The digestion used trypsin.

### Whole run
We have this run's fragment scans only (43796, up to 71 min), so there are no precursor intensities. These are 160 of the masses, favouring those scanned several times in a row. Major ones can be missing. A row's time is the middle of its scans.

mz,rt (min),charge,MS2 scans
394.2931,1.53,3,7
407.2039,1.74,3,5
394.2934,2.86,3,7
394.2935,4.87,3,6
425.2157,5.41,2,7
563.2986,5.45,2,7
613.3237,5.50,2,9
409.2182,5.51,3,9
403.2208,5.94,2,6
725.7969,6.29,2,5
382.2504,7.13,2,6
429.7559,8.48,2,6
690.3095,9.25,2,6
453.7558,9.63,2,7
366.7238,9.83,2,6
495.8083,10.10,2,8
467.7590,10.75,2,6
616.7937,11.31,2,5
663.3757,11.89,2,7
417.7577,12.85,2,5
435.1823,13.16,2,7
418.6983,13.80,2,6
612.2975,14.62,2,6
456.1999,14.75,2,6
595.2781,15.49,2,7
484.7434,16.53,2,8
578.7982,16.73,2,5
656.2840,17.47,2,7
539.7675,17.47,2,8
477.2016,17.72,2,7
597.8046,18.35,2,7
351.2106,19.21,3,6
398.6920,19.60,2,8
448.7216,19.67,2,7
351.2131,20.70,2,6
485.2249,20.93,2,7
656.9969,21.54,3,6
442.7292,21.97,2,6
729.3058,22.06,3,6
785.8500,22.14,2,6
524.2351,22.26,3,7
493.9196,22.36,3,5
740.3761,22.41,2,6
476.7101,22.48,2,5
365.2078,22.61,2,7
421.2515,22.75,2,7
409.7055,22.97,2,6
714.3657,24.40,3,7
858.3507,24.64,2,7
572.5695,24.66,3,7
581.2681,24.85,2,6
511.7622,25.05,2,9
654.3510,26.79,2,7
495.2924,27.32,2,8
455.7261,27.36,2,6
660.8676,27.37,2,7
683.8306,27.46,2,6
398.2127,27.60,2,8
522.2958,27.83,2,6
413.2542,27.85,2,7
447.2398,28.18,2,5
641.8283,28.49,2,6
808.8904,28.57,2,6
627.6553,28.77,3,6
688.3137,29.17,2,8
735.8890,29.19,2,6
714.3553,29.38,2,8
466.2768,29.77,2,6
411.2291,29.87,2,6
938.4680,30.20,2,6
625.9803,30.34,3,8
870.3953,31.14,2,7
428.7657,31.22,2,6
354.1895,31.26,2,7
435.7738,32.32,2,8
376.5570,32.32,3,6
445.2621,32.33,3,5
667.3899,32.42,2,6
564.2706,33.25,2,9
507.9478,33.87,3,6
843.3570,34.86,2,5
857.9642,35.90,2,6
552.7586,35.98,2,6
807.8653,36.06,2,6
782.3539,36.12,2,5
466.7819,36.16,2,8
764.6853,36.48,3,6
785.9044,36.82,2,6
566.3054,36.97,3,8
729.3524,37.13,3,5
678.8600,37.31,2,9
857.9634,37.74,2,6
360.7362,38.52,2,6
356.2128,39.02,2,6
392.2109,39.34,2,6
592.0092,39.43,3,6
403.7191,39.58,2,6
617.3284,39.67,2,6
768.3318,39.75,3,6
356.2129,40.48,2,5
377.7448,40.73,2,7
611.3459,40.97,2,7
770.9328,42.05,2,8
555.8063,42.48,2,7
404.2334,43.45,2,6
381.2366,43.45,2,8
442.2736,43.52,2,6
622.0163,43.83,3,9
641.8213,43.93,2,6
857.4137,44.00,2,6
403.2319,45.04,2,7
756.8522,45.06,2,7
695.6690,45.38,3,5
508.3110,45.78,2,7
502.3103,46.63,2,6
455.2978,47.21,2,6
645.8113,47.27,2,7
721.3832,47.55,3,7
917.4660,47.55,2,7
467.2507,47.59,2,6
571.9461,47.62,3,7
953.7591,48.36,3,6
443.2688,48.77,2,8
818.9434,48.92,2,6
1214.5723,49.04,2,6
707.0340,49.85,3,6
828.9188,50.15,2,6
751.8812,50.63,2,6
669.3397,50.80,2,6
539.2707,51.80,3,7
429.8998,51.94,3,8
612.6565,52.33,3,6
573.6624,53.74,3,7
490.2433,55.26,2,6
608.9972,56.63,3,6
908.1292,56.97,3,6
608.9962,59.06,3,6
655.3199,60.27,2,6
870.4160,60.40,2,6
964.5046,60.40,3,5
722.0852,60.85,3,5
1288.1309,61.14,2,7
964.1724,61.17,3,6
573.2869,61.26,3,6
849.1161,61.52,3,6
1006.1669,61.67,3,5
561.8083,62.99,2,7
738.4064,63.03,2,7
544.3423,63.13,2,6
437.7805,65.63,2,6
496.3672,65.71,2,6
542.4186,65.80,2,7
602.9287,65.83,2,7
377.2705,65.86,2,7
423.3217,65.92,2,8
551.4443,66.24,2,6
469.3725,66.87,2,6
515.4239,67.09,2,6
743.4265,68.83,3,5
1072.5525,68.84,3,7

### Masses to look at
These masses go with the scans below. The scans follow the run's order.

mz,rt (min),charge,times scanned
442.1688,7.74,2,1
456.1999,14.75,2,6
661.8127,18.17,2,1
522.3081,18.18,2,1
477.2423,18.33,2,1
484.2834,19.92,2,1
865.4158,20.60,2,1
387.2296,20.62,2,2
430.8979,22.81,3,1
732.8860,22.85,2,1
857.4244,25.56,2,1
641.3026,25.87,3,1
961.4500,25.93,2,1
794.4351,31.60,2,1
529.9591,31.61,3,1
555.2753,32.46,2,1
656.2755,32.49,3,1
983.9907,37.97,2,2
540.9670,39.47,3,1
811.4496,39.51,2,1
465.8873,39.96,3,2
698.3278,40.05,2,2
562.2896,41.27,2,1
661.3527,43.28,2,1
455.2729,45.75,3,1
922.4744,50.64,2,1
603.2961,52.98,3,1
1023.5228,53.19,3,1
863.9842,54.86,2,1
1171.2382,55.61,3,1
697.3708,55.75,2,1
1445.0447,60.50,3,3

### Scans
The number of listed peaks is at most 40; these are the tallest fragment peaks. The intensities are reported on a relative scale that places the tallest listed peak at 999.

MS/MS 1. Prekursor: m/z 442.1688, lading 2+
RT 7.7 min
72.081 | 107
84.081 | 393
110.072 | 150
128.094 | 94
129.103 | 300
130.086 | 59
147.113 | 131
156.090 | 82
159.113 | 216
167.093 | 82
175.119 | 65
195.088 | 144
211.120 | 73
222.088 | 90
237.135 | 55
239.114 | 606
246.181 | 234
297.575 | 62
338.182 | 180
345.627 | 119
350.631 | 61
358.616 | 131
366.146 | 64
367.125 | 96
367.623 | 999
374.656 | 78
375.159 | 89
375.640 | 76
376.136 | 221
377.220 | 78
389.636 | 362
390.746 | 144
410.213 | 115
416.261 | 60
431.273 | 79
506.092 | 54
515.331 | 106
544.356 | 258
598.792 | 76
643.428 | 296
Identified fragments: no assignments
Match: no confident match

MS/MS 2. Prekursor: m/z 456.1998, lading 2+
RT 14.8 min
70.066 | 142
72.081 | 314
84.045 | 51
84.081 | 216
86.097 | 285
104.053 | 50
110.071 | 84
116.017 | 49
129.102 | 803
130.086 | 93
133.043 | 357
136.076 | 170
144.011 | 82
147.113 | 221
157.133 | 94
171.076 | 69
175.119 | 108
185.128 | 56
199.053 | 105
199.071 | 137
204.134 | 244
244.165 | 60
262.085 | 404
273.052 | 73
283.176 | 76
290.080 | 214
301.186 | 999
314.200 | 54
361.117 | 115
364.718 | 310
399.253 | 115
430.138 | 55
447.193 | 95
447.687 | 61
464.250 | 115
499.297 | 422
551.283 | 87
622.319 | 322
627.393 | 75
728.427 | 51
Identified fragments: 147.113 y1+ +K, 204.134 y2+ +G, 301.186 y3+ +P, 464.250 y4+ +Y, 551.283 y5+ +S, 622.319 y6+ +A, 290.080 b2+ +C(+57.02)E, 361.117 b3+ +A, 129.102 y1-H2O+, 130.086 y1-NH3+, 283.176 y3-H2O+, 430.138 b4-H2O+, 133.043 a1+, 262.085 a2+, 447.193 parent-H2O++, 447.687 parent-NH3++, 70.066 imm. P, 84.045 imm. E-H2O, 84.081 imm. K-NH3, 136.076 imm. Y
Match: C(+57.02)EASYPGK, secure

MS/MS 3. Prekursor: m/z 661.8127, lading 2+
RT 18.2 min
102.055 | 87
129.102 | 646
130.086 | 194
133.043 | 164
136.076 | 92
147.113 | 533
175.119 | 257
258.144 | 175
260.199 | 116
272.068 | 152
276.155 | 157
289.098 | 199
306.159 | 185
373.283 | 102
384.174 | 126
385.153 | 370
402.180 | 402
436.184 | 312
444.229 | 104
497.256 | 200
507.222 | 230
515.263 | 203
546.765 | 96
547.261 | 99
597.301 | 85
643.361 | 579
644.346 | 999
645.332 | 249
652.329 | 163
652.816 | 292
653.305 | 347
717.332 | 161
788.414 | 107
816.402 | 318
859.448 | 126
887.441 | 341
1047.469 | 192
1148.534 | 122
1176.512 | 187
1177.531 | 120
Identified fragments: 147.113 y1+ +K, 276.155 y2+ +E, 436.184 y3+ +C(+57.02), 507.222 y4+ +A, 717.332 b6+, 816.402 b7+ +V, 887.441 b8+ +A, 1047.469 b9+ +C(+57.02), 1176.512 b10+ +E, 129.102 y1-H2O+, 130.086 y1-NH3+, 258.144 y2-H2O+, 859.448 a8+, 653.305 parent-NH3++, 102.055 imm. E, 133.043 imm. C(cam)
Match: RC(+57.02)ETLGVAC(+57.02)EK, secure

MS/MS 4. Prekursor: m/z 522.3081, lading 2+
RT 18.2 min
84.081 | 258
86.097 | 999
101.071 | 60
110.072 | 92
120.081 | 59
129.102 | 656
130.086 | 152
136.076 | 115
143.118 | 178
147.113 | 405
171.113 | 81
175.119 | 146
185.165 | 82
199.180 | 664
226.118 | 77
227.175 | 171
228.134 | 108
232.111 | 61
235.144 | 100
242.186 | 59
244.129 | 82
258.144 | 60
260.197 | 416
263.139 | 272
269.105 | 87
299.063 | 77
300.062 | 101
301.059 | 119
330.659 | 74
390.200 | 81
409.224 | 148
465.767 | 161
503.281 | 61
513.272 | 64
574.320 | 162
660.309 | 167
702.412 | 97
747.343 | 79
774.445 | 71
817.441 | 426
Identified fragments: 147.113 y1+ +K, 390.200 y3+ +NE, 503.281 y4+ +I, 574.320 y5+ +A, 702.412 y6+ +K, 817.441 y7+ +D, 409.224 y7++, 465.767 y8++ +I, 227.175 b2+ +LI, 129.102 y1-H2O+, 130.086 y1-NH3+, 258.144 y2-H2O+, 199.180 a2+, 228.134 IN internal, 244.129 DK internal, 84.081 imm. K-NH3, 86.097 imm. L/I
Match: LIDKAINEK, secure

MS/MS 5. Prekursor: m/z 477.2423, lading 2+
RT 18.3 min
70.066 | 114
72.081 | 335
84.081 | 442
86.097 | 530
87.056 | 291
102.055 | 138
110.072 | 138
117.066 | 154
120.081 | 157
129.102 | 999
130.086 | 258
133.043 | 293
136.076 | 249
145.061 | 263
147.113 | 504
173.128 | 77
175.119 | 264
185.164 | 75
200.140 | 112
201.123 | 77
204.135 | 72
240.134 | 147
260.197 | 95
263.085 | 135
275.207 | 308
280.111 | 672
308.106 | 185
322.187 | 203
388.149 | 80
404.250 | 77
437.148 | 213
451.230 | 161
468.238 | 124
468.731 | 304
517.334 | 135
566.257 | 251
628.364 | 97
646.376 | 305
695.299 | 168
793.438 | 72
Identified fragments: 147.113 y1+ +K, 275.207 y2+ +K, 404.250 y3+ +E, 517.334 y4+ +I, 646.376 y5+ +E, 793.438 y6+ +F, 308.106 b2+ +C(+57.02)F, 437.148 b3+ +E, 129.102 y1-H2O+, 130.086 y1-NH3+, 628.364 y5-H2O+, 133.043 a1+, 280.111 a2+, 468.238 parent-H2O++, 468.731 parent-NH3++, 84.081 imm. K-NH3, 86.097 imm. L/I, 102.055 imm. E, 120.081 imm. F
Match: C(+57.02)FEIEKK, secure

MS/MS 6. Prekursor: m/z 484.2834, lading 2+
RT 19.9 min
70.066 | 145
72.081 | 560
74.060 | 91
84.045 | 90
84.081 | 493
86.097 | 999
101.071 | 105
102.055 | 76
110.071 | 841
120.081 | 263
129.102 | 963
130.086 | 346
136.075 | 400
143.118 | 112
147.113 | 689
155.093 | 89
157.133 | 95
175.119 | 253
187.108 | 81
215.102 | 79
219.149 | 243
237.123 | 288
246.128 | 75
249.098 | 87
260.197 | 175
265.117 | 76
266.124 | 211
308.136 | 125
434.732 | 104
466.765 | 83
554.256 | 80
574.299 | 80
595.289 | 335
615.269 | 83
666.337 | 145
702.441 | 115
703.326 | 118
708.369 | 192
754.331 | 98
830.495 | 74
Identified fragments: 147.113 y1+ +K, 260.197 y2+ +I, 702.441 y6+, 830.495 y7+ +Q, 266.124 b2+ +HQ, 595.289 b5+ +TVE, 708.369 b6+ +I, 129.102 y1-H2O+, 130.086 y1-NH3+, 249.098 b2-NH3+, 72.081 imm. V, 74.060 imm. T, 84.045 imm. E-H2O, 84.081 imm. K-NH3, 86.097 imm. L/I, 101.071 imm. Q, 102.055 imm. E, 110.071 imm. H
Match: HQTVEIIK, secure

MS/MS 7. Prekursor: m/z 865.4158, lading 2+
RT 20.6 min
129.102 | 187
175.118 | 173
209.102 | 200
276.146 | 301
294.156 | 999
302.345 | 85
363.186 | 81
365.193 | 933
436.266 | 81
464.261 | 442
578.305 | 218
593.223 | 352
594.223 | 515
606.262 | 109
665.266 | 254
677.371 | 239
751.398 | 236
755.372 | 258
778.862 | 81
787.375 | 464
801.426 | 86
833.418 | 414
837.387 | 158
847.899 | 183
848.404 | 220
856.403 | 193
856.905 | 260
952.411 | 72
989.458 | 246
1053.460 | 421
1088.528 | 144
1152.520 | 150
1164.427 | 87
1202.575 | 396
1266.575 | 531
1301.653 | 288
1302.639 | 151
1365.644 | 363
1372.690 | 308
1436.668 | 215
Identified fragments: 175.118 y1+ +R, 837.387 y7+, 952.411 y8+ +D, 1053.460 y9+ +T, 1152.520 y10+ +V, 1266.575 y11+ +N, 1365.644 y12+ +V, 1436.668 y13+ +A, 787.375 y14++ +H, 294.156 b3+ +GVH, 365.193 b4+ +A, 464.261 b5+ +V, 578.305 b6+ +N, 677.371 b7+ +V, 989.458 y9-CH4SO+, 1088.528 y10-CH4SO+, 1202.575 y11-CH4SO+, 755.372 y14-CH4SO++, 778.862 y14-NH3++, 276.146 b3-H2O+, 129.102 a2+, 436.266 a5+, 833.418 parent-CH4SO++, 856.403 parent-H2O++, 856.905 parent-NH3++, 209.102 HA internal
Match: GVHAVNVTDNQSSVM(+15.99)R, secure

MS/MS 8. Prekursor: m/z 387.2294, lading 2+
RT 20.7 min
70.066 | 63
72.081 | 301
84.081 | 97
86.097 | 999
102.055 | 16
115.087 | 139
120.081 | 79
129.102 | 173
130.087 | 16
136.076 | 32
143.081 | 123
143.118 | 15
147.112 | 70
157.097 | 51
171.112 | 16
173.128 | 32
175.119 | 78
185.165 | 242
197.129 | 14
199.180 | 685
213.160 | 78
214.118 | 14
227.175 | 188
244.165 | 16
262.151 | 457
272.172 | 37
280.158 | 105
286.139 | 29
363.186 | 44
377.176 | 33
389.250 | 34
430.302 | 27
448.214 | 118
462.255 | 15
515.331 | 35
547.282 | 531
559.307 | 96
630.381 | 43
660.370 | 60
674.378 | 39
Identified fragments: 175.119 y1+ +R, 262.151 y2+ +S, 377.176 y3+ +D, 448.214 y4+ +A, 547.282 y5+ +V, 660.370 y6+ +I, 227.175 b2+ +II, 199.180 a2+, 143.118 VA-CO internal, 171.112 VA internal, 185.165 IV-CO internal, 213.160 IV internal, 286.139 VAD internal, 72.081 imm. V, 86.097 imm. L/I
Match: IIVADSR, probable

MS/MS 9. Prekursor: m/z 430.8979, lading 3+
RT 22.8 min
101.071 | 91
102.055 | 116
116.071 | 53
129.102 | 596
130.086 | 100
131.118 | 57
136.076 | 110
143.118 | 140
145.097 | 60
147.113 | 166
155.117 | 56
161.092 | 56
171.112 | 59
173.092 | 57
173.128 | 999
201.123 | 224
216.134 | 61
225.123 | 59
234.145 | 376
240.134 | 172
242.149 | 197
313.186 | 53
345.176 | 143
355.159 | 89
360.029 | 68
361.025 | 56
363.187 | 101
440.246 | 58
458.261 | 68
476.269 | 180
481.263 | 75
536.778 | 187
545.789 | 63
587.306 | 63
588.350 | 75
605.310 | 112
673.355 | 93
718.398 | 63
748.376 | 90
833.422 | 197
Identified fragments: 147.113 y1+ +K, 234.145 y2+ +S, 363.187 y3+ +E, 476.269 y4+ +I, 605.310 y5+ +E, 718.398 y6+ +I, 833.422 y7+ +D, 481.263 y8++ +K, 545.789 y9++ +E, 201.123 b2+ +TV, 458.261 b4+ +EK, 129.102 y1-H2O+, 130.086 y1-NH3+, 216.134 y2-H2O+, 345.176 y3-H2O+, 173.092 y3-H2O++, 587.306 y5-H2O+, 536.778 y9-H2O++, 440.246 b4-H2O+, 173.128 a2+, 102.055 imm. E
Match: TVEKDIEIESK, secure

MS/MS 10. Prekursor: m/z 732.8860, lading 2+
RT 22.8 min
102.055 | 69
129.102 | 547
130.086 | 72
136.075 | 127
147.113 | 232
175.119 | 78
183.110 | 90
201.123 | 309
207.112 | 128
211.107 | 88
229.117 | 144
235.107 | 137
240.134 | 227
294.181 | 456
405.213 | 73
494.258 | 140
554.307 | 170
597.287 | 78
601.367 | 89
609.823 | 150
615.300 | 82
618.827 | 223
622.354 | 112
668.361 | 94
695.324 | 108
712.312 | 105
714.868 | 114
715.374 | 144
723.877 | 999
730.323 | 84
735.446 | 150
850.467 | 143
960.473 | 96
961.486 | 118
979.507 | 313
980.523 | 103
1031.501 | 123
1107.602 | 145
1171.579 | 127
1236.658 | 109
Identified fragments: 147.113 y1+ +K, 294.181 y2+ +F, 494.258 y4+ +AE, 622.354 y5+ +K, 735.446 y6+ +I, 850.467 y7+ +D, 979.507 y8+ +E, 1107.602 y9+ +K, 554.307 y9++, 1236.658 y10+ +E, 618.827 y10++, 668.361 y11++ +V, 229.117 b2+ +EV, 615.300 b5+ +EKE, 730.323 b6+ +D, 1171.579 b10+, 129.102 y1-H2O+, 130.086 y1-NH3+, 405.213 y3-H2O+, 961.486 y8-H2O+, 609.823 y10-H2O++, 211.107 b2-H2O+, 597.287 b5-H2O+, 712.312 b6-H2O+, 102.055 a1+, 201.123 a2+, 723.877 parent-H2O++
Match: EVEKEDIKAEFK, secure

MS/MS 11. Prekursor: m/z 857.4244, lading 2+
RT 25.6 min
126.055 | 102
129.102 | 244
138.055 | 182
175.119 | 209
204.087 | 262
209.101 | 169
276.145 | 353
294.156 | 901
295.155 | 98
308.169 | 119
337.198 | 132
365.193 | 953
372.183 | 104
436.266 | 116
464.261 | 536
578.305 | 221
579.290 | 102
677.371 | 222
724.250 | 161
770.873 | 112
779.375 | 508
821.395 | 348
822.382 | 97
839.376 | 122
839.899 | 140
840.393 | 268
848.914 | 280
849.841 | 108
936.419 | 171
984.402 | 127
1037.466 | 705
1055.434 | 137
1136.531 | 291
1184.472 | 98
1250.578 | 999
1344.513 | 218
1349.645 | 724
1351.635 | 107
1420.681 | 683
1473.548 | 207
Compared with scan 7, the neutral mass is about 15.98 Da lighter. The peaks in common include that scan's b3+, b4+, b5+, b6+, b7+ and y1+. Shifted by that mass: that scan's y7+ to 821.395, y8+ to 936.419, y9+ to 1037.466, y10+ to 1136.531, y11+ to 1250.578.
Identified fragments: 175.119 y1+ +R, 579.290 y5+, 821.395 y7+ +NQ, 936.419 y8+ +D, 1037.466 y9+ +T, 1136.531 y10+ +V, 1250.578 y11+ +N, 1349.645 y12+ +V, 1420.681 y13+ +A, 779.375 y14++ +H, 294.156 b3+ +GVH, 365.193 b4+ +A, 464.261 b5+ +V, 578.305 b6+ +N, 677.371 b7+ +V, 276.145 b3-H2O+, 129.102 a2+, 337.198 a4+, 436.266 a5+, 848.914 parent-NH3++, 209.101 HA internal, 308.169 VHA internal
Match: GVHAVNVTDNQSSVMR, secure
Looks chimeric with: NKEC(+57.02)EAFIC(+57.02)NC(+57.02)DR, 2+, precursor 858.35. Ions: 724.250 y5+, 984.402 y7+, 1055.434 y8+, 1344.513 y10+, 1473.548 y11+

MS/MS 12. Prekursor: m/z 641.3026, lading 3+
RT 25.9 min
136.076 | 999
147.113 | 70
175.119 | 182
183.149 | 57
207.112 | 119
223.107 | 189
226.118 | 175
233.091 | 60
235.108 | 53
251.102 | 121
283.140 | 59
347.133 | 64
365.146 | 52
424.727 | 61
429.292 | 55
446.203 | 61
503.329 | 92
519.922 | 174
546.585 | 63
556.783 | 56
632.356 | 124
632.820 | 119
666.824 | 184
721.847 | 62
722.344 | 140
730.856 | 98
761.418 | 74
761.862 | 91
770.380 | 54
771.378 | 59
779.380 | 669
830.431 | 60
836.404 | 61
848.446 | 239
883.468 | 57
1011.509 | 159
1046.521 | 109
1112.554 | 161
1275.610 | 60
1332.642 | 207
Identified fragments: 175.119 y1+ +R, 503.329 y4+ +TVK, 761.418 y6+ +EE, 848.446 y7+ +S, 424.727 y7++, 1011.509 y8+ +Y, 1112.554 y9+ +T, 556.783 y9++, 1275.610 y10+ +Y, 1332.642 y11+ +G, 666.824 y11++, 730.856 y12++ +Q, 779.380 y13++ +P, 519.922 y13+++, 836.404 y14++ +N, 251.102 b2+ +YS, 365.146 b3+ +N, 830.431 y7-H2O+, 721.847 y12-H2O++, 722.344 y12-NH3++, 770.380 y13-H2O++, 233.091 b2-H2O+, 347.133 b3-H2O+, 223.107 a2+, 226.118 PQ internal, 283.140 PQG internal, 446.203 PQGY internal, 136.076 imm. Y
Match: YSNPQGYTYSEETVKR, secure

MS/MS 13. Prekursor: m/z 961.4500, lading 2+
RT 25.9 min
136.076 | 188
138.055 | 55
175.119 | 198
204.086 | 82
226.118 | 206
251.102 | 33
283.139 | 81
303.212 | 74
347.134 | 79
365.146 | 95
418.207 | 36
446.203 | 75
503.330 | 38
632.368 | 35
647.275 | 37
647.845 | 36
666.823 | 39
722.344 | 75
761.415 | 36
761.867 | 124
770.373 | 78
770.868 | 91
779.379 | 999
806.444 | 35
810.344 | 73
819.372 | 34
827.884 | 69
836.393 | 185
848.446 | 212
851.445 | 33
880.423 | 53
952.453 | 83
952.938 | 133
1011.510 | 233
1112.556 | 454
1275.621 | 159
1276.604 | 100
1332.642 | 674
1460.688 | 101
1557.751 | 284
The same neutral mass as scan 12, in a different charge state and at about the same time. The peaks in common include scan 12's y7+, y8+, y9+, y10+, y11+, y11++, y13++ and y14++.
Identified fragments: 175.119 y1+ +R, 303.212 y2+ +K, 503.330 y4+ +TV, 632.368 y5+ +E, 761.415 y6+ +E, 848.446 y7+ +S, 1011.510 y8+ +Y, 1112.556 y9+ +T, 1275.621 y10+ +Y, 1332.642 y11+ +G, 666.823 y11++, 1460.688 y12+ +Q, 1557.751 y13+ +P, 779.379 y13++, 836.393 y14++ +N, 251.102 b2+ +YS, 365.146 b3+ +N, 647.275 b6+ +PQG, 810.344 b7+ +Y, 722.344 y12-NH3++, 770.373 y13-H2O++, 770.868 y13-NH3++, 827.884 y14-NH3++, 347.134 b3-H2O+, 952.938 parent-NH3++, 226.118 PQ internal, 283.139 PQG internal, 446.203 PQGY internal, 136.076 imm. Y
Match: YSNPQGYTYSEETVKR, secure

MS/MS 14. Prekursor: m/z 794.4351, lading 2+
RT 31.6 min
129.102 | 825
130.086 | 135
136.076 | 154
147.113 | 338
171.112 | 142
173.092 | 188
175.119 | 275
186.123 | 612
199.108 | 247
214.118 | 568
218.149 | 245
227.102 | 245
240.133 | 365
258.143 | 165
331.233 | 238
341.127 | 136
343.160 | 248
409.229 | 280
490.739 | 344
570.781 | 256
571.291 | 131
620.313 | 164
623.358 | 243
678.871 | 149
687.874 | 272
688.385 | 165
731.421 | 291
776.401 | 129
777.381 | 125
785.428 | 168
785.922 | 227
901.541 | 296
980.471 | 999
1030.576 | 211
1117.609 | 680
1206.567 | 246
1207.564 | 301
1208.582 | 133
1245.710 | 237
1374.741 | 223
Identified fragments: 147.113 y1+ +K, 218.149 y2+ +A, 331.233 y3+ +L, 731.421 y7+, 901.541 y9+ +GL, 1030.576 y10+ +E, 1117.609 y11+ +S, 1245.710 y12+ +K, 623.358 y12++, 1374.741 y13+ +E, 687.874 y13++, 214.118 b2+ +NV, 343.160 b3+ +E, 129.102 y1-H2O+, 130.086 y1-NH3+, 678.871 y13-H2O++, 570.781 b11-H2O++, 620.313 b12-H2O++, 186.123 a2+, 785.428 parent-H2O++, 785.922 parent-NH3++, 171.112 GL internal, 173.092 AT internal, 240.133 EK-H2O internal, 258.143 EK internal
Match: NVEKSEGLEATVLAK, secure

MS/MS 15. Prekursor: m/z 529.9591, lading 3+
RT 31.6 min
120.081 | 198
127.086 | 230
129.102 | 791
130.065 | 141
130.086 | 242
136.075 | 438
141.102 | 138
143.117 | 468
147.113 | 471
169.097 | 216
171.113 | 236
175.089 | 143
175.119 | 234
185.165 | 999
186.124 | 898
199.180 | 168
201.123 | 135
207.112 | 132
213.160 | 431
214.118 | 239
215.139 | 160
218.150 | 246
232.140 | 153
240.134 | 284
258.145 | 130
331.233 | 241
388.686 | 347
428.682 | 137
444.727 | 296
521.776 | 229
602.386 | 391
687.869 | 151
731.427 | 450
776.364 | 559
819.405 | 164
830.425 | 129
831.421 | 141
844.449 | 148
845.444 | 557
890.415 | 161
Same neutral mass as scan 14, at another charge and at about the same time. Recurring here: that scan's b2+, y1+, y2+, y3+ and y7+.
Identified fragments: 147.113 y1+ +K, 218.150 y2+ +A, 331.233 y3+ +L, 602.386 y6+ +ATV, 731.427 y7+ +E, 214.118 b2+ +NV, 129.102 y1-H2O+, 130.086 y1-NH3+, 201.123 y2-NH3+, 186.124 a2+
Match: NVEKSEGLEATVLAK, probable

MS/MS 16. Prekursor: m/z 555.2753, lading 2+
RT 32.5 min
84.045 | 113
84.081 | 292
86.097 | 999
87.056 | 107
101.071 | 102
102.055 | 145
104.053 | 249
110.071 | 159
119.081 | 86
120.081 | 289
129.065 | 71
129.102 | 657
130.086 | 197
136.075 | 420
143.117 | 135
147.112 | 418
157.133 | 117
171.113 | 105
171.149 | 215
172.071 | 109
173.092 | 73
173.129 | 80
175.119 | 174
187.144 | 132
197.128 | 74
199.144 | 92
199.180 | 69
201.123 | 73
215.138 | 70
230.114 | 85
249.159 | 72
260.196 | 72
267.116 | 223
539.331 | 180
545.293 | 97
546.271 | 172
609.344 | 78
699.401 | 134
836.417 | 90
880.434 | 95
Identified fragments: 147.112 y1+ +K, 699.401 y7+, 129.102 y1-H2O+, 130.086 y1-NH3+, 267.116 a2+, 84.045 imm. E-H2O, 84.081 imm. K-NH3, 102.055 imm. E, 104.053 imm. M, 136.075 imm. Y
Match: MYDPVVAEGK at M+1, uncertain

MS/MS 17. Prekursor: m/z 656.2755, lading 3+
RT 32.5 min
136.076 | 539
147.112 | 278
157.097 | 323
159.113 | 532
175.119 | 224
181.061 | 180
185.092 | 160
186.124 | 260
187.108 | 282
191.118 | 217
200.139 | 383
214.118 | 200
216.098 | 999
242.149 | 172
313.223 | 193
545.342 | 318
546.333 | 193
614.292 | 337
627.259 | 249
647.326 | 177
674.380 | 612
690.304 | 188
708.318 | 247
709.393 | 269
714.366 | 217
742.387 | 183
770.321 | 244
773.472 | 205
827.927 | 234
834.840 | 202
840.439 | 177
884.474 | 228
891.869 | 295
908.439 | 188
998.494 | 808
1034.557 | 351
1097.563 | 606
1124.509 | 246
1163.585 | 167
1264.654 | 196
Identified fragments: 175.119 y1+ +R, 614.292 y4+ +EFY, 742.387 y5+ +K, 690.304 y10++, 770.321 y11++ +C(+57.02), 834.840 y12++ +E, 891.869 y13++ +N, 627.259 y14+++ +P, 185.092 b2+ +SP, 157.097 a2+, 136.076 imm. Y
Match: SPNEC(+57.02)TDEEYKEFYR, secure

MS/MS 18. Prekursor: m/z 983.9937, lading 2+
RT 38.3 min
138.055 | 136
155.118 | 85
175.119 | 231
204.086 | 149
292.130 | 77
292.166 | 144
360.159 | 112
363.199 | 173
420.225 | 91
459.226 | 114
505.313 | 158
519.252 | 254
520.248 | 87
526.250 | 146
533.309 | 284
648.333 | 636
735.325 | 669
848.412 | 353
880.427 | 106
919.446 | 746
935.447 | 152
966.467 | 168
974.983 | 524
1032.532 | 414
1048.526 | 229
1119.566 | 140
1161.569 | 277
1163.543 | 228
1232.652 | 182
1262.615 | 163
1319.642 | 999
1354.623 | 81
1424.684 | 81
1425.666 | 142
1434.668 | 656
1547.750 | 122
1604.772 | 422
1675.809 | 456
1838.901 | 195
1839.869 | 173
Identified fragments: 175.119 y1+ +R, 519.252 y4+ +SQE, 735.325 y6+ +SE, 848.412 y7+ +I, 919.446 y8+ +A, 1032.532 y9+ +I, 1161.569 y10+ +E, 1262.615 y11+ +T, 1319.642 y12+ +G, 1434.668 y13+ +D, 1547.750 y14+ +L, 1604.772 y15+ +G, 1675.809 y16+ +A, 292.166 b2+ +KY, 363.199 b3+ +A, 420.225 b4+ +G, 533.309 b5+ +L, 648.333 b6+ +D, 935.447 b9+ +GTE, 1048.526 b10+ +I, 1119.566 b11+ +A, 1232.652 b12+ +I, 459.226 b9-H2O++, 505.313 a5+, 974.983 parent-H2O++, 292.130 YAG internal
Match: KYAGLDGTEIAISESQER, favoured; or KYAGLDGTELAISESQER, outside chance

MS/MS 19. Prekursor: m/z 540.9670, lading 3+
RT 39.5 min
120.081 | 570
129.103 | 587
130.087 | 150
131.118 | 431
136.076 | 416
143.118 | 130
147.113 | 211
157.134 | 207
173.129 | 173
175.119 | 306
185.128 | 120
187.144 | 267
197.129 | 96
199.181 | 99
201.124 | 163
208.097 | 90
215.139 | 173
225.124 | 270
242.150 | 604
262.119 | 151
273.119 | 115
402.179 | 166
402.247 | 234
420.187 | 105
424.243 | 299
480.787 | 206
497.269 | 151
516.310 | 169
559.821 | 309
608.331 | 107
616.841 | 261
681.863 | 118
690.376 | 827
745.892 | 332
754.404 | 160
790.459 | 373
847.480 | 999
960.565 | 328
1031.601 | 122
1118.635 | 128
Identified fragments: 175.119 y1+ +R, 402.247 y4+ +GGL, 790.459 y7+ +PYK, 847.480 y8+ +G, 424.243 y8++, 960.565 y9+ +I, 480.787 y9++, 1031.601 y10+ +A, 516.310 y10++, 1118.635 y11+ +S, 559.821 y11++, 616.841 y12++ +N, 690.376 y13++ +F, 754.404 y14++ +Q, 242.150 b2+ +IQ, 608.331 y12-NH3++, 681.863 y13-NH3++, 745.892 y14-NH3++, 225.124 b2-NH3+, 157.134 AI-CO internal, 185.128 AI internal, 262.119 FN internal, 273.119 NSA internal, 420.187 FNSA internal, 120.081 imm. F, 136.076 imm. Y
Match: IQFNSAIGPYKGGLR, secure

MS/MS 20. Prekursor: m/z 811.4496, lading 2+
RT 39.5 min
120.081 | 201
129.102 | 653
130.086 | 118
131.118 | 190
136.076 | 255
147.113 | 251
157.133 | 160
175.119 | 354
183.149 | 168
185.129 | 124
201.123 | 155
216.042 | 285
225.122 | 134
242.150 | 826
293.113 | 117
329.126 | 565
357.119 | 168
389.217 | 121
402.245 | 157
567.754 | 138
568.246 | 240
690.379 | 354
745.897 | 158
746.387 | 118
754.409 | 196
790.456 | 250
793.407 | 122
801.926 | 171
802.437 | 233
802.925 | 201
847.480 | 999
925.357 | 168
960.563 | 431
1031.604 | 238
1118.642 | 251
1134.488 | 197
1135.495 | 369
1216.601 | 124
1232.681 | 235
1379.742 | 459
Identified fragments: 175.119 y1+ +R, 402.245 y4+ +GGL, 790.456 y7+ +PYK, 847.480 y8+ +G, 960.563 y9+ +I, 1031.604 y10+ +A, 1118.642 y11+ +S, 1232.681 y12+ +N, 1379.742 y13+ +F, 690.379 y13++, 754.409 y14++ +Q, 242.150 b2+ +IQ, 389.217 b3+ +F, 745.897 y14-NH3++, 225.122 b2-NH3+, 802.437 parent-NH3++, 157.133 AI-CO internal, 185.129 AI internal, 120.081 imm. F, 136.076 imm. Y
Match: IQFNSAIGPYKGGLR at M+1, secure

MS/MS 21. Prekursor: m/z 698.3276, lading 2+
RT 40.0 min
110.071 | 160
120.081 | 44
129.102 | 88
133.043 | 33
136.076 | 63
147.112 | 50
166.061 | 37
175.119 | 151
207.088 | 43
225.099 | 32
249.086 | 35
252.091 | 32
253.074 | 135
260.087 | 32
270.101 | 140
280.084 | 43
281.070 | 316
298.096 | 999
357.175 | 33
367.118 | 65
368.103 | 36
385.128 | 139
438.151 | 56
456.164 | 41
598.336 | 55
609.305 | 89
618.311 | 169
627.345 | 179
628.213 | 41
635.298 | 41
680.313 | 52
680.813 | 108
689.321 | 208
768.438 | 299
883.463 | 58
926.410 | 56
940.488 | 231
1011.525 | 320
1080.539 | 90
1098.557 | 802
Identified fragments: 175.119 y1+ +R, 598.336 y4+ +YFL, 768.438 y6+ +GL, 883.463 y7+ +D, 940.488 y8+ +G, 1011.525 y9+ +A, 1098.557 y10+ +S, 618.311 y11++ +H, 298.096 b2+ +C(+57.02)H, 385.128 b3+ +S, 456.164 b4+ +A, 628.213 b6+ +GD, 1080.539 y10-H2O+, 609.305 y11-H2O++, 280.084 b2-H2O+, 367.118 b3-H2O+, 438.151 b4-H2O+, 133.043 a1+, 270.101 a2+, 689.321 parent-H2O++, 207.088 HS-H2O internal, 225.099 HS internal, 110.071 imm. H, 120.081 imm. F, 136.076 imm. Y
Match: C(+57.02)HSAGDGLYFLR, secure

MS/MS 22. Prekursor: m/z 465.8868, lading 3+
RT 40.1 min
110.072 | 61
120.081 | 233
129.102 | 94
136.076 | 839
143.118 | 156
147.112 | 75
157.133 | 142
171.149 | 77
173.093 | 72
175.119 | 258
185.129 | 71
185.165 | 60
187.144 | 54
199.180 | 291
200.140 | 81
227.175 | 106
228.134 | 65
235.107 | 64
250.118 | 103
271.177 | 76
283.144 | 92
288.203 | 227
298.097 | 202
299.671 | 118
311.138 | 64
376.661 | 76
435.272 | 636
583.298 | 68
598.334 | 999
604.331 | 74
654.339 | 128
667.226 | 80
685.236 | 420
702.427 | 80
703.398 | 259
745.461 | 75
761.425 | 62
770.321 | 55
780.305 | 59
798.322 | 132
The same neutral mass as scan 21, at another charge and at about the same time. Shared peaks include scan 21's b2+, y1+ and y4+.
Identified fragments: 175.119 y1+ +R, 288.203 y2+ +L, 435.272 y3+ +F, 598.334 y4+ +Y, 299.671 y4++, 298.097 b2+ +C(+57.02)H, 685.236 b7+, 798.322 b8+ +L, 271.177 y2-NH3+, 667.226 b7-H2O+, 780.305 b8-H2O+, 770.321 a8+, 283.144 YF-CO internal, 311.138 YF internal, 110.072 imm. H, 120.081 imm. F, 136.076 imm. Y
Match: C(+57.02)HSAGDGLYFLR, secure

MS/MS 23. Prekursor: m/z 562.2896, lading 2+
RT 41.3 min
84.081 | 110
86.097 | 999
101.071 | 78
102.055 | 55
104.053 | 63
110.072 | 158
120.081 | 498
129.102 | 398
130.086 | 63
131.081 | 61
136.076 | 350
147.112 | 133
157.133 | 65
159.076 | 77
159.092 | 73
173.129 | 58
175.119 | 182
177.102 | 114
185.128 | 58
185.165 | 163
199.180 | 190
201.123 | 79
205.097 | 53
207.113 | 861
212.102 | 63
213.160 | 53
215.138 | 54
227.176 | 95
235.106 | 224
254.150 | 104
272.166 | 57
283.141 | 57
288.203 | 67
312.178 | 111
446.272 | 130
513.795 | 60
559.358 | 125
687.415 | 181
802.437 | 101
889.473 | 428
Identified fragments: 175.119 y1+ +R, 446.272 y4+ +SIA, 559.358 y5+ +L, 687.415 y7+ +GA, 802.437 y8+ +D, 889.473 y9+ +S, 235.106 b2+ +SF, 207.113 a2+, 157.133 AL-CO internal, 173.129 LS-CO internal, 185.128 AL internal, 201.123 LS internal, 86.097 imm. L/I, 120.081 imm. F
Match: SFSDGALSIAR, secure

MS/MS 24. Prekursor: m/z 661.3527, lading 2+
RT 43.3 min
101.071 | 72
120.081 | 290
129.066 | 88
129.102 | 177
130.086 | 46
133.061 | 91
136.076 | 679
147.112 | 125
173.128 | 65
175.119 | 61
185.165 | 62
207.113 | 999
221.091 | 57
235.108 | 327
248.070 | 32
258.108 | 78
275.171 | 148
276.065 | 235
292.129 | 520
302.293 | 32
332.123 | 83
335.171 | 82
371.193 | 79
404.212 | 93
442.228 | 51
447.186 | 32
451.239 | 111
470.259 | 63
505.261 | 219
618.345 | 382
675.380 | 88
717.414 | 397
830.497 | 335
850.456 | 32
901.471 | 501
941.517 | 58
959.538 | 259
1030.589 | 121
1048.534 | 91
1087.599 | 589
Identified fragments: 147.112 y1+ +K, 275.171 y3+ +GA, 404.212 y4+ +E, 505.261 y5+ +T, 618.345 y6+ +L, 717.414 y7+ +V, 830.497 y8+ +L, 959.538 y9+ +E, 1087.599 y11+ +GA, 235.108 b2+ +AY, 292.129 b3+ +G, 129.102 y1-H2O+, 130.086 y1-NH3+, 207.113 a2+, 101.071 GA-CO internal, 129.066 GA internal, 221.091 YG internal, 258.108 GAE internal, 371.193 GAEL internal, 136.076 imm. Y
Match: AYGAELVLTEGAK, secure

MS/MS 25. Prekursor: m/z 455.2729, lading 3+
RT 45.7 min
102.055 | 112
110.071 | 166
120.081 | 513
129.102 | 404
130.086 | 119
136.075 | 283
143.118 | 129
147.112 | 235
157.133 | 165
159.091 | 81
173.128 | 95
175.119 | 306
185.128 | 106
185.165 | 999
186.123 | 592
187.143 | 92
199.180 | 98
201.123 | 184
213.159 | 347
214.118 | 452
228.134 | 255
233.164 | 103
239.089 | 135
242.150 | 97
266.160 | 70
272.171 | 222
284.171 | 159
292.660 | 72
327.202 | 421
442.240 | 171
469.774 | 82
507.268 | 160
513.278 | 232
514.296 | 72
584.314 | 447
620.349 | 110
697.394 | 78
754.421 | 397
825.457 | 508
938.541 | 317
Identified fragments: 147.112 y1+ +K, 284.171 y2+ +H, 442.240 y4+ +SA, 513.278 y5+ +A, 584.314 y6+ +A, 292.660 y6++, 697.394 y7+ +I, 754.421 y8+ +G, 825.457 y9+ +A, 938.541 y10+ +L, 469.774 y10++, 213.159 b2+ +VL, 327.202 b3+ +N, 129.102 y1-H2O+, 130.086 y1-NH3+, 266.160 y2-H2O+, 185.165 a2+, 157.133 LA-CO internal, 185.128 LA internal, 186.123 NV-CO internal, 214.118 NV internal, 228.134 LN internal, 242.150 LAG internal, 110.071 imm. H
Match: VLNVLAGIAASAHK, secure

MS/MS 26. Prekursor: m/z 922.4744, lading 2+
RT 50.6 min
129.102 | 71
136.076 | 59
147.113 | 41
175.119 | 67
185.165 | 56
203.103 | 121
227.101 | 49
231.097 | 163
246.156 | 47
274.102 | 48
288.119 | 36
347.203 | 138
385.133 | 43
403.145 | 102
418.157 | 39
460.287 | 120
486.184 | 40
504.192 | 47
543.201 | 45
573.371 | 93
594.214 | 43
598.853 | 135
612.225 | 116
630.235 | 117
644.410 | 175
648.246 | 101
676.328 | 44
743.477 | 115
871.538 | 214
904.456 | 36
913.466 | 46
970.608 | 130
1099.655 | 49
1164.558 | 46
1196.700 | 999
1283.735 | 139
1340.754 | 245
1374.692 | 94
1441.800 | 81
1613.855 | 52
Identified fragments: no assignments
Match: not identified

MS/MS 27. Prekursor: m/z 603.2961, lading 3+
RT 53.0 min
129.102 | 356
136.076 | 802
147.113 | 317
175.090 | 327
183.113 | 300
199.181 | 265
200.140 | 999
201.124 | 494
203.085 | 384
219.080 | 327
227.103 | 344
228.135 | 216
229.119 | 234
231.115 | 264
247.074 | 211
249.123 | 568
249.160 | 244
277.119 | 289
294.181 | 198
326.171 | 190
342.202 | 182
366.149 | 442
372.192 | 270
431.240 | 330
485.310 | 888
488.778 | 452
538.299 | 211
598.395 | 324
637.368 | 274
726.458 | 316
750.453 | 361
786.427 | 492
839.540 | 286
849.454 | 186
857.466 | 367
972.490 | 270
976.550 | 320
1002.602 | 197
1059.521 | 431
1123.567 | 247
Identified fragments: 147.113 y1+ +K, 294.181 y2+ +F, 431.240 y3+ +H, 786.427 y7+, 857.466 y8+ +A, 972.490 y9+ +D, 1059.521 y10+ +S, 277.119 b2+ +EF, 129.102 y1-H2O+, 372.192 b3-H2O+, 249.123 a2+, 342.202 LLD internal
Match: EFLLDMSDAGAQVHFK, secure
Looks chimeric with: MAYLQIPGIAK, 2+, precursor 602.84. Ions: 203.085 b2+, 366.149 b3+, 485.310 y5+, 598.395 y6+, 839.540 y8+, 1002.602 y9+

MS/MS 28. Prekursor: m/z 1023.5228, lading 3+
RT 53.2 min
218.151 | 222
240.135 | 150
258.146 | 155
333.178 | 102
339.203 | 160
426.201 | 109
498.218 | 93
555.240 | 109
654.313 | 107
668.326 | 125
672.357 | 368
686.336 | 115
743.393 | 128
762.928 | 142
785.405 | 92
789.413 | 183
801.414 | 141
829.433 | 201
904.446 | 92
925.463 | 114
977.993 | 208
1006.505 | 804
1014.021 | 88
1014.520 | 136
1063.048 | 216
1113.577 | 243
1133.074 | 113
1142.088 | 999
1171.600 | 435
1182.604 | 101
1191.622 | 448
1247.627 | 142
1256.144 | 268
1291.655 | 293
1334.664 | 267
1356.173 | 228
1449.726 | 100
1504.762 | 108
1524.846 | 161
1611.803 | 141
Identified fragments: 218.151 y2+ +AK, 333.178 y3+ +D, 672.357 y6+ +PIE, 743.393 y7+ +A, 1524.846 y15+, 762.928 y15++, 977.993 y19++, 1006.505 y20++ +G, 1063.048 y21++ +I, 1142.088 y23++ +GT, 1191.622 y24++ +V, 1256.144 y25++ +E, 1291.655 y26++ +A, 1356.173 y27++ +E, 258.146 b3+ +GIS, 686.336 b7+, 785.405 b8+ +V, 1113.577 b12+, 1133.074 y23-H2O++, 1182.604 y24-H2O++, 1247.627 y25-NH3++, 240.135 b3-H2O+, 339.203 b4-H2O+, 668.326 b7-H2O+, 925.463 b10-H2O+
Match: GISVEAEVGTIGGEEDGIVGRGELAPIEDAK at M+1, probable

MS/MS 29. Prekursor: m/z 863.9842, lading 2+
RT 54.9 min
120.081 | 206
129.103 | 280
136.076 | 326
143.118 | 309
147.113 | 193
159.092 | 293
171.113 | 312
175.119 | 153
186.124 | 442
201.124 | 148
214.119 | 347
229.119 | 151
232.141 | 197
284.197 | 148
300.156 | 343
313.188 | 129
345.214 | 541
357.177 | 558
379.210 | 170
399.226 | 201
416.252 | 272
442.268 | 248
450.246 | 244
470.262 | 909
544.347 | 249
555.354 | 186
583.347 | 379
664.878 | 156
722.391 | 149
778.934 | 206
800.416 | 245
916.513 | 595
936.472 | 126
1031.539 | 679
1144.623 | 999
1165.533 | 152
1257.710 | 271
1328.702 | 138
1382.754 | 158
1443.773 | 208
Identified fragments: no assignments
Match: no confident match

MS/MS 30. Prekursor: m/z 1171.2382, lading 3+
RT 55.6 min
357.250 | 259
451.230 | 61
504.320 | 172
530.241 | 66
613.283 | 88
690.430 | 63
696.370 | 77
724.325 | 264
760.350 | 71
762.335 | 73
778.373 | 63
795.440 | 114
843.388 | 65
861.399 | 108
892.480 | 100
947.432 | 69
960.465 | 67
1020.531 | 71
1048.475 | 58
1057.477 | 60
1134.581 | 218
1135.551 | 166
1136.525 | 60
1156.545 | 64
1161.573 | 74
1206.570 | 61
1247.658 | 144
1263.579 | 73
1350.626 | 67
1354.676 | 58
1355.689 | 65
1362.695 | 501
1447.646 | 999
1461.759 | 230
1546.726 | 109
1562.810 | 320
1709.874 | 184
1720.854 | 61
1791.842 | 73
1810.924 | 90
Identified fragments: 947.432 y8+, 1048.475 y9+ +T, 1263.579 y12+ +GAS, 1447.646 y14+ +PS, 724.325 y14++, 1546.726 y15+ +V, 696.370 b7+, 795.440 b8+ +V, 451.230 b5-H2O+
Match: GNPTVQVVLDTEDGAQGLGLVPSGASTGEAEAWER at M+1, uncertain

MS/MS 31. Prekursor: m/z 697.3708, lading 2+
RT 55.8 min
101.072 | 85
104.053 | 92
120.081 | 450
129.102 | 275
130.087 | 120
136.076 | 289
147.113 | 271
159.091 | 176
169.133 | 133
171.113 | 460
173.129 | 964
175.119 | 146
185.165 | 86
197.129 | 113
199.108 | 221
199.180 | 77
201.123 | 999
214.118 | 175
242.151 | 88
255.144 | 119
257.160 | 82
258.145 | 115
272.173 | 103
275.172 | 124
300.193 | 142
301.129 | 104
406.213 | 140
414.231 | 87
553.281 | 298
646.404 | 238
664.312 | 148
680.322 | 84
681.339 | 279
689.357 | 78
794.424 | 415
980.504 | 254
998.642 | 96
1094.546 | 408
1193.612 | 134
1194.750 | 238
Identified fragments: 147.113 y1+ +K, 275.172 y2+ +Q, 406.213 y3+ +M, 553.281 y4+ +F, 681.339 y5+ +Q, 794.424 y6+ +I, 980.504 y7+ +W, 1094.546 y8+ +N, 1193.612 y9+ +V, 201.123 b2+ +SL, 300.193 b3+ +V, 414.231 b4+ +N, 129.102 y1-H2O+, 130.087 y1-NH3+, 257.160 y2-H2O+, 258.145 y2-NH3+, 664.312 y5-NH3+, 173.129 a2+, 214.118 VN internal, 242.151 IQ internal, 301.129 NW internal, 101.072 imm. Q, 104.053 imm. M, 120.081 imm. F, 159.091 imm. W
Match: SLVNWIQFMQK, secure

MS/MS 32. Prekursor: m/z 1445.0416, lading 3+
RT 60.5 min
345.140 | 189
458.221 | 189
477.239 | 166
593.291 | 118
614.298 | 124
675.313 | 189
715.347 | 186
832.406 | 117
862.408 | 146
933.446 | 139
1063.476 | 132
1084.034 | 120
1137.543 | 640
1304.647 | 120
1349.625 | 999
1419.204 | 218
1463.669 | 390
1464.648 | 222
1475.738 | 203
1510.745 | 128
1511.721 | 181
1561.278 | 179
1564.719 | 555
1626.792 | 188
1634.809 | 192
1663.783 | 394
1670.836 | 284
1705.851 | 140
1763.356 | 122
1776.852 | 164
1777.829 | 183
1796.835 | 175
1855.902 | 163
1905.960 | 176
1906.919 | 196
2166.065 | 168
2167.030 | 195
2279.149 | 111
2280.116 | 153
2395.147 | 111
Identified fragments: 477.239 y4+, 614.298 y5+ +H, 715.347 y6+ +T, 862.408 y7+ +F, 933.446 y8+ +A, 1137.543 y10+ +GF, 1349.625 y12+ +PD, 675.313 y12++, 1463.669 y13+ +N, 1564.719 y14+ +T, 1663.783 y15+ +V, 832.406 y15++, 1776.852 y16+ +I, 2279.149 y20+, 1304.647 y23++ +TLD, 1510.745 y27++, 1561.278 y28++ +T, 1634.809 y29++ +F, 1705.851 y31++ +AA, 1763.356 y32++ +D, 1855.902 y34++ +GQ, 458.221 b4+, 1063.476 b10+, 2166.065 b20+, 345.140 TQD internal
Match: ITQDYGQDAAFTAILDTLDIFLEIVTNPDGFAFTHSTNR at M+2, secure

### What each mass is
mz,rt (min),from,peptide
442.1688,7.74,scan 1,unknown
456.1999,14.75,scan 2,C(+57.02)EASYPGK
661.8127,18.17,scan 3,RC(+57.02)ETLGVAC(+57.02)EK
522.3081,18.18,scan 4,LIDKAINEK
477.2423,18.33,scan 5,C(+57.02)FEIEKK
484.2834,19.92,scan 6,HQTVEIIK
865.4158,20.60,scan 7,GVHAVNVTDNQSSVM(+15.99)R
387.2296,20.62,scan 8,IIVADSR
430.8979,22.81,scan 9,TVEKDIEIESK
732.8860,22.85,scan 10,EVEKEDIKAEFK
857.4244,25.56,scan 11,GVHAVNVTDNQSSVMR
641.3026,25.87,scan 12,YSNPQGYTYSEETVKR
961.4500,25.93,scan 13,YSNPQGYTYSEETVKR
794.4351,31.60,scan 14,NVEKSEGLEATVLAK
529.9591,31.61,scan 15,NVEKSEGLEATVLAK
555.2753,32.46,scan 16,MYDPVVAEGK at M+1 (only a guess)
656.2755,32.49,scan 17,SPNEC(+57.02)TDEEYKEFYR
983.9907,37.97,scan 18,KYAGLDGTEIAISESQER (I or L uncertain)
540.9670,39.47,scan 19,IQFNSAIGPYKGGLR
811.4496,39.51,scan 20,IQFNSAIGPYKGGLR at M+1
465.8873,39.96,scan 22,C(+57.02)HSAGDGLYFLR
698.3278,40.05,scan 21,C(+57.02)HSAGDGLYFLR
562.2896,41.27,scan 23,SFSDGALSIAR
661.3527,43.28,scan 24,AYGAELVLTEGAK
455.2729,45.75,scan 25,VLNVLAGIAASAHK
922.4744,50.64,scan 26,unknown
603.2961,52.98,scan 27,EFLLDMSDAGAQVHFK
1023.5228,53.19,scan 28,GISVEAEVGTIGGEEDGIVGRGELAPIEDAK at M+1
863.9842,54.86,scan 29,unknown
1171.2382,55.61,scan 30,GNPTVQVVLDTEDGAQGLGLVPSGASTGEAEAWER at M+1 (uncertain)
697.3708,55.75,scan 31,SLVNWIQFMQK
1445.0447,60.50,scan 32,ITQDYGQDAAFTAILDTLDIFLEIVTNPDGFAFTHSTNR at M+2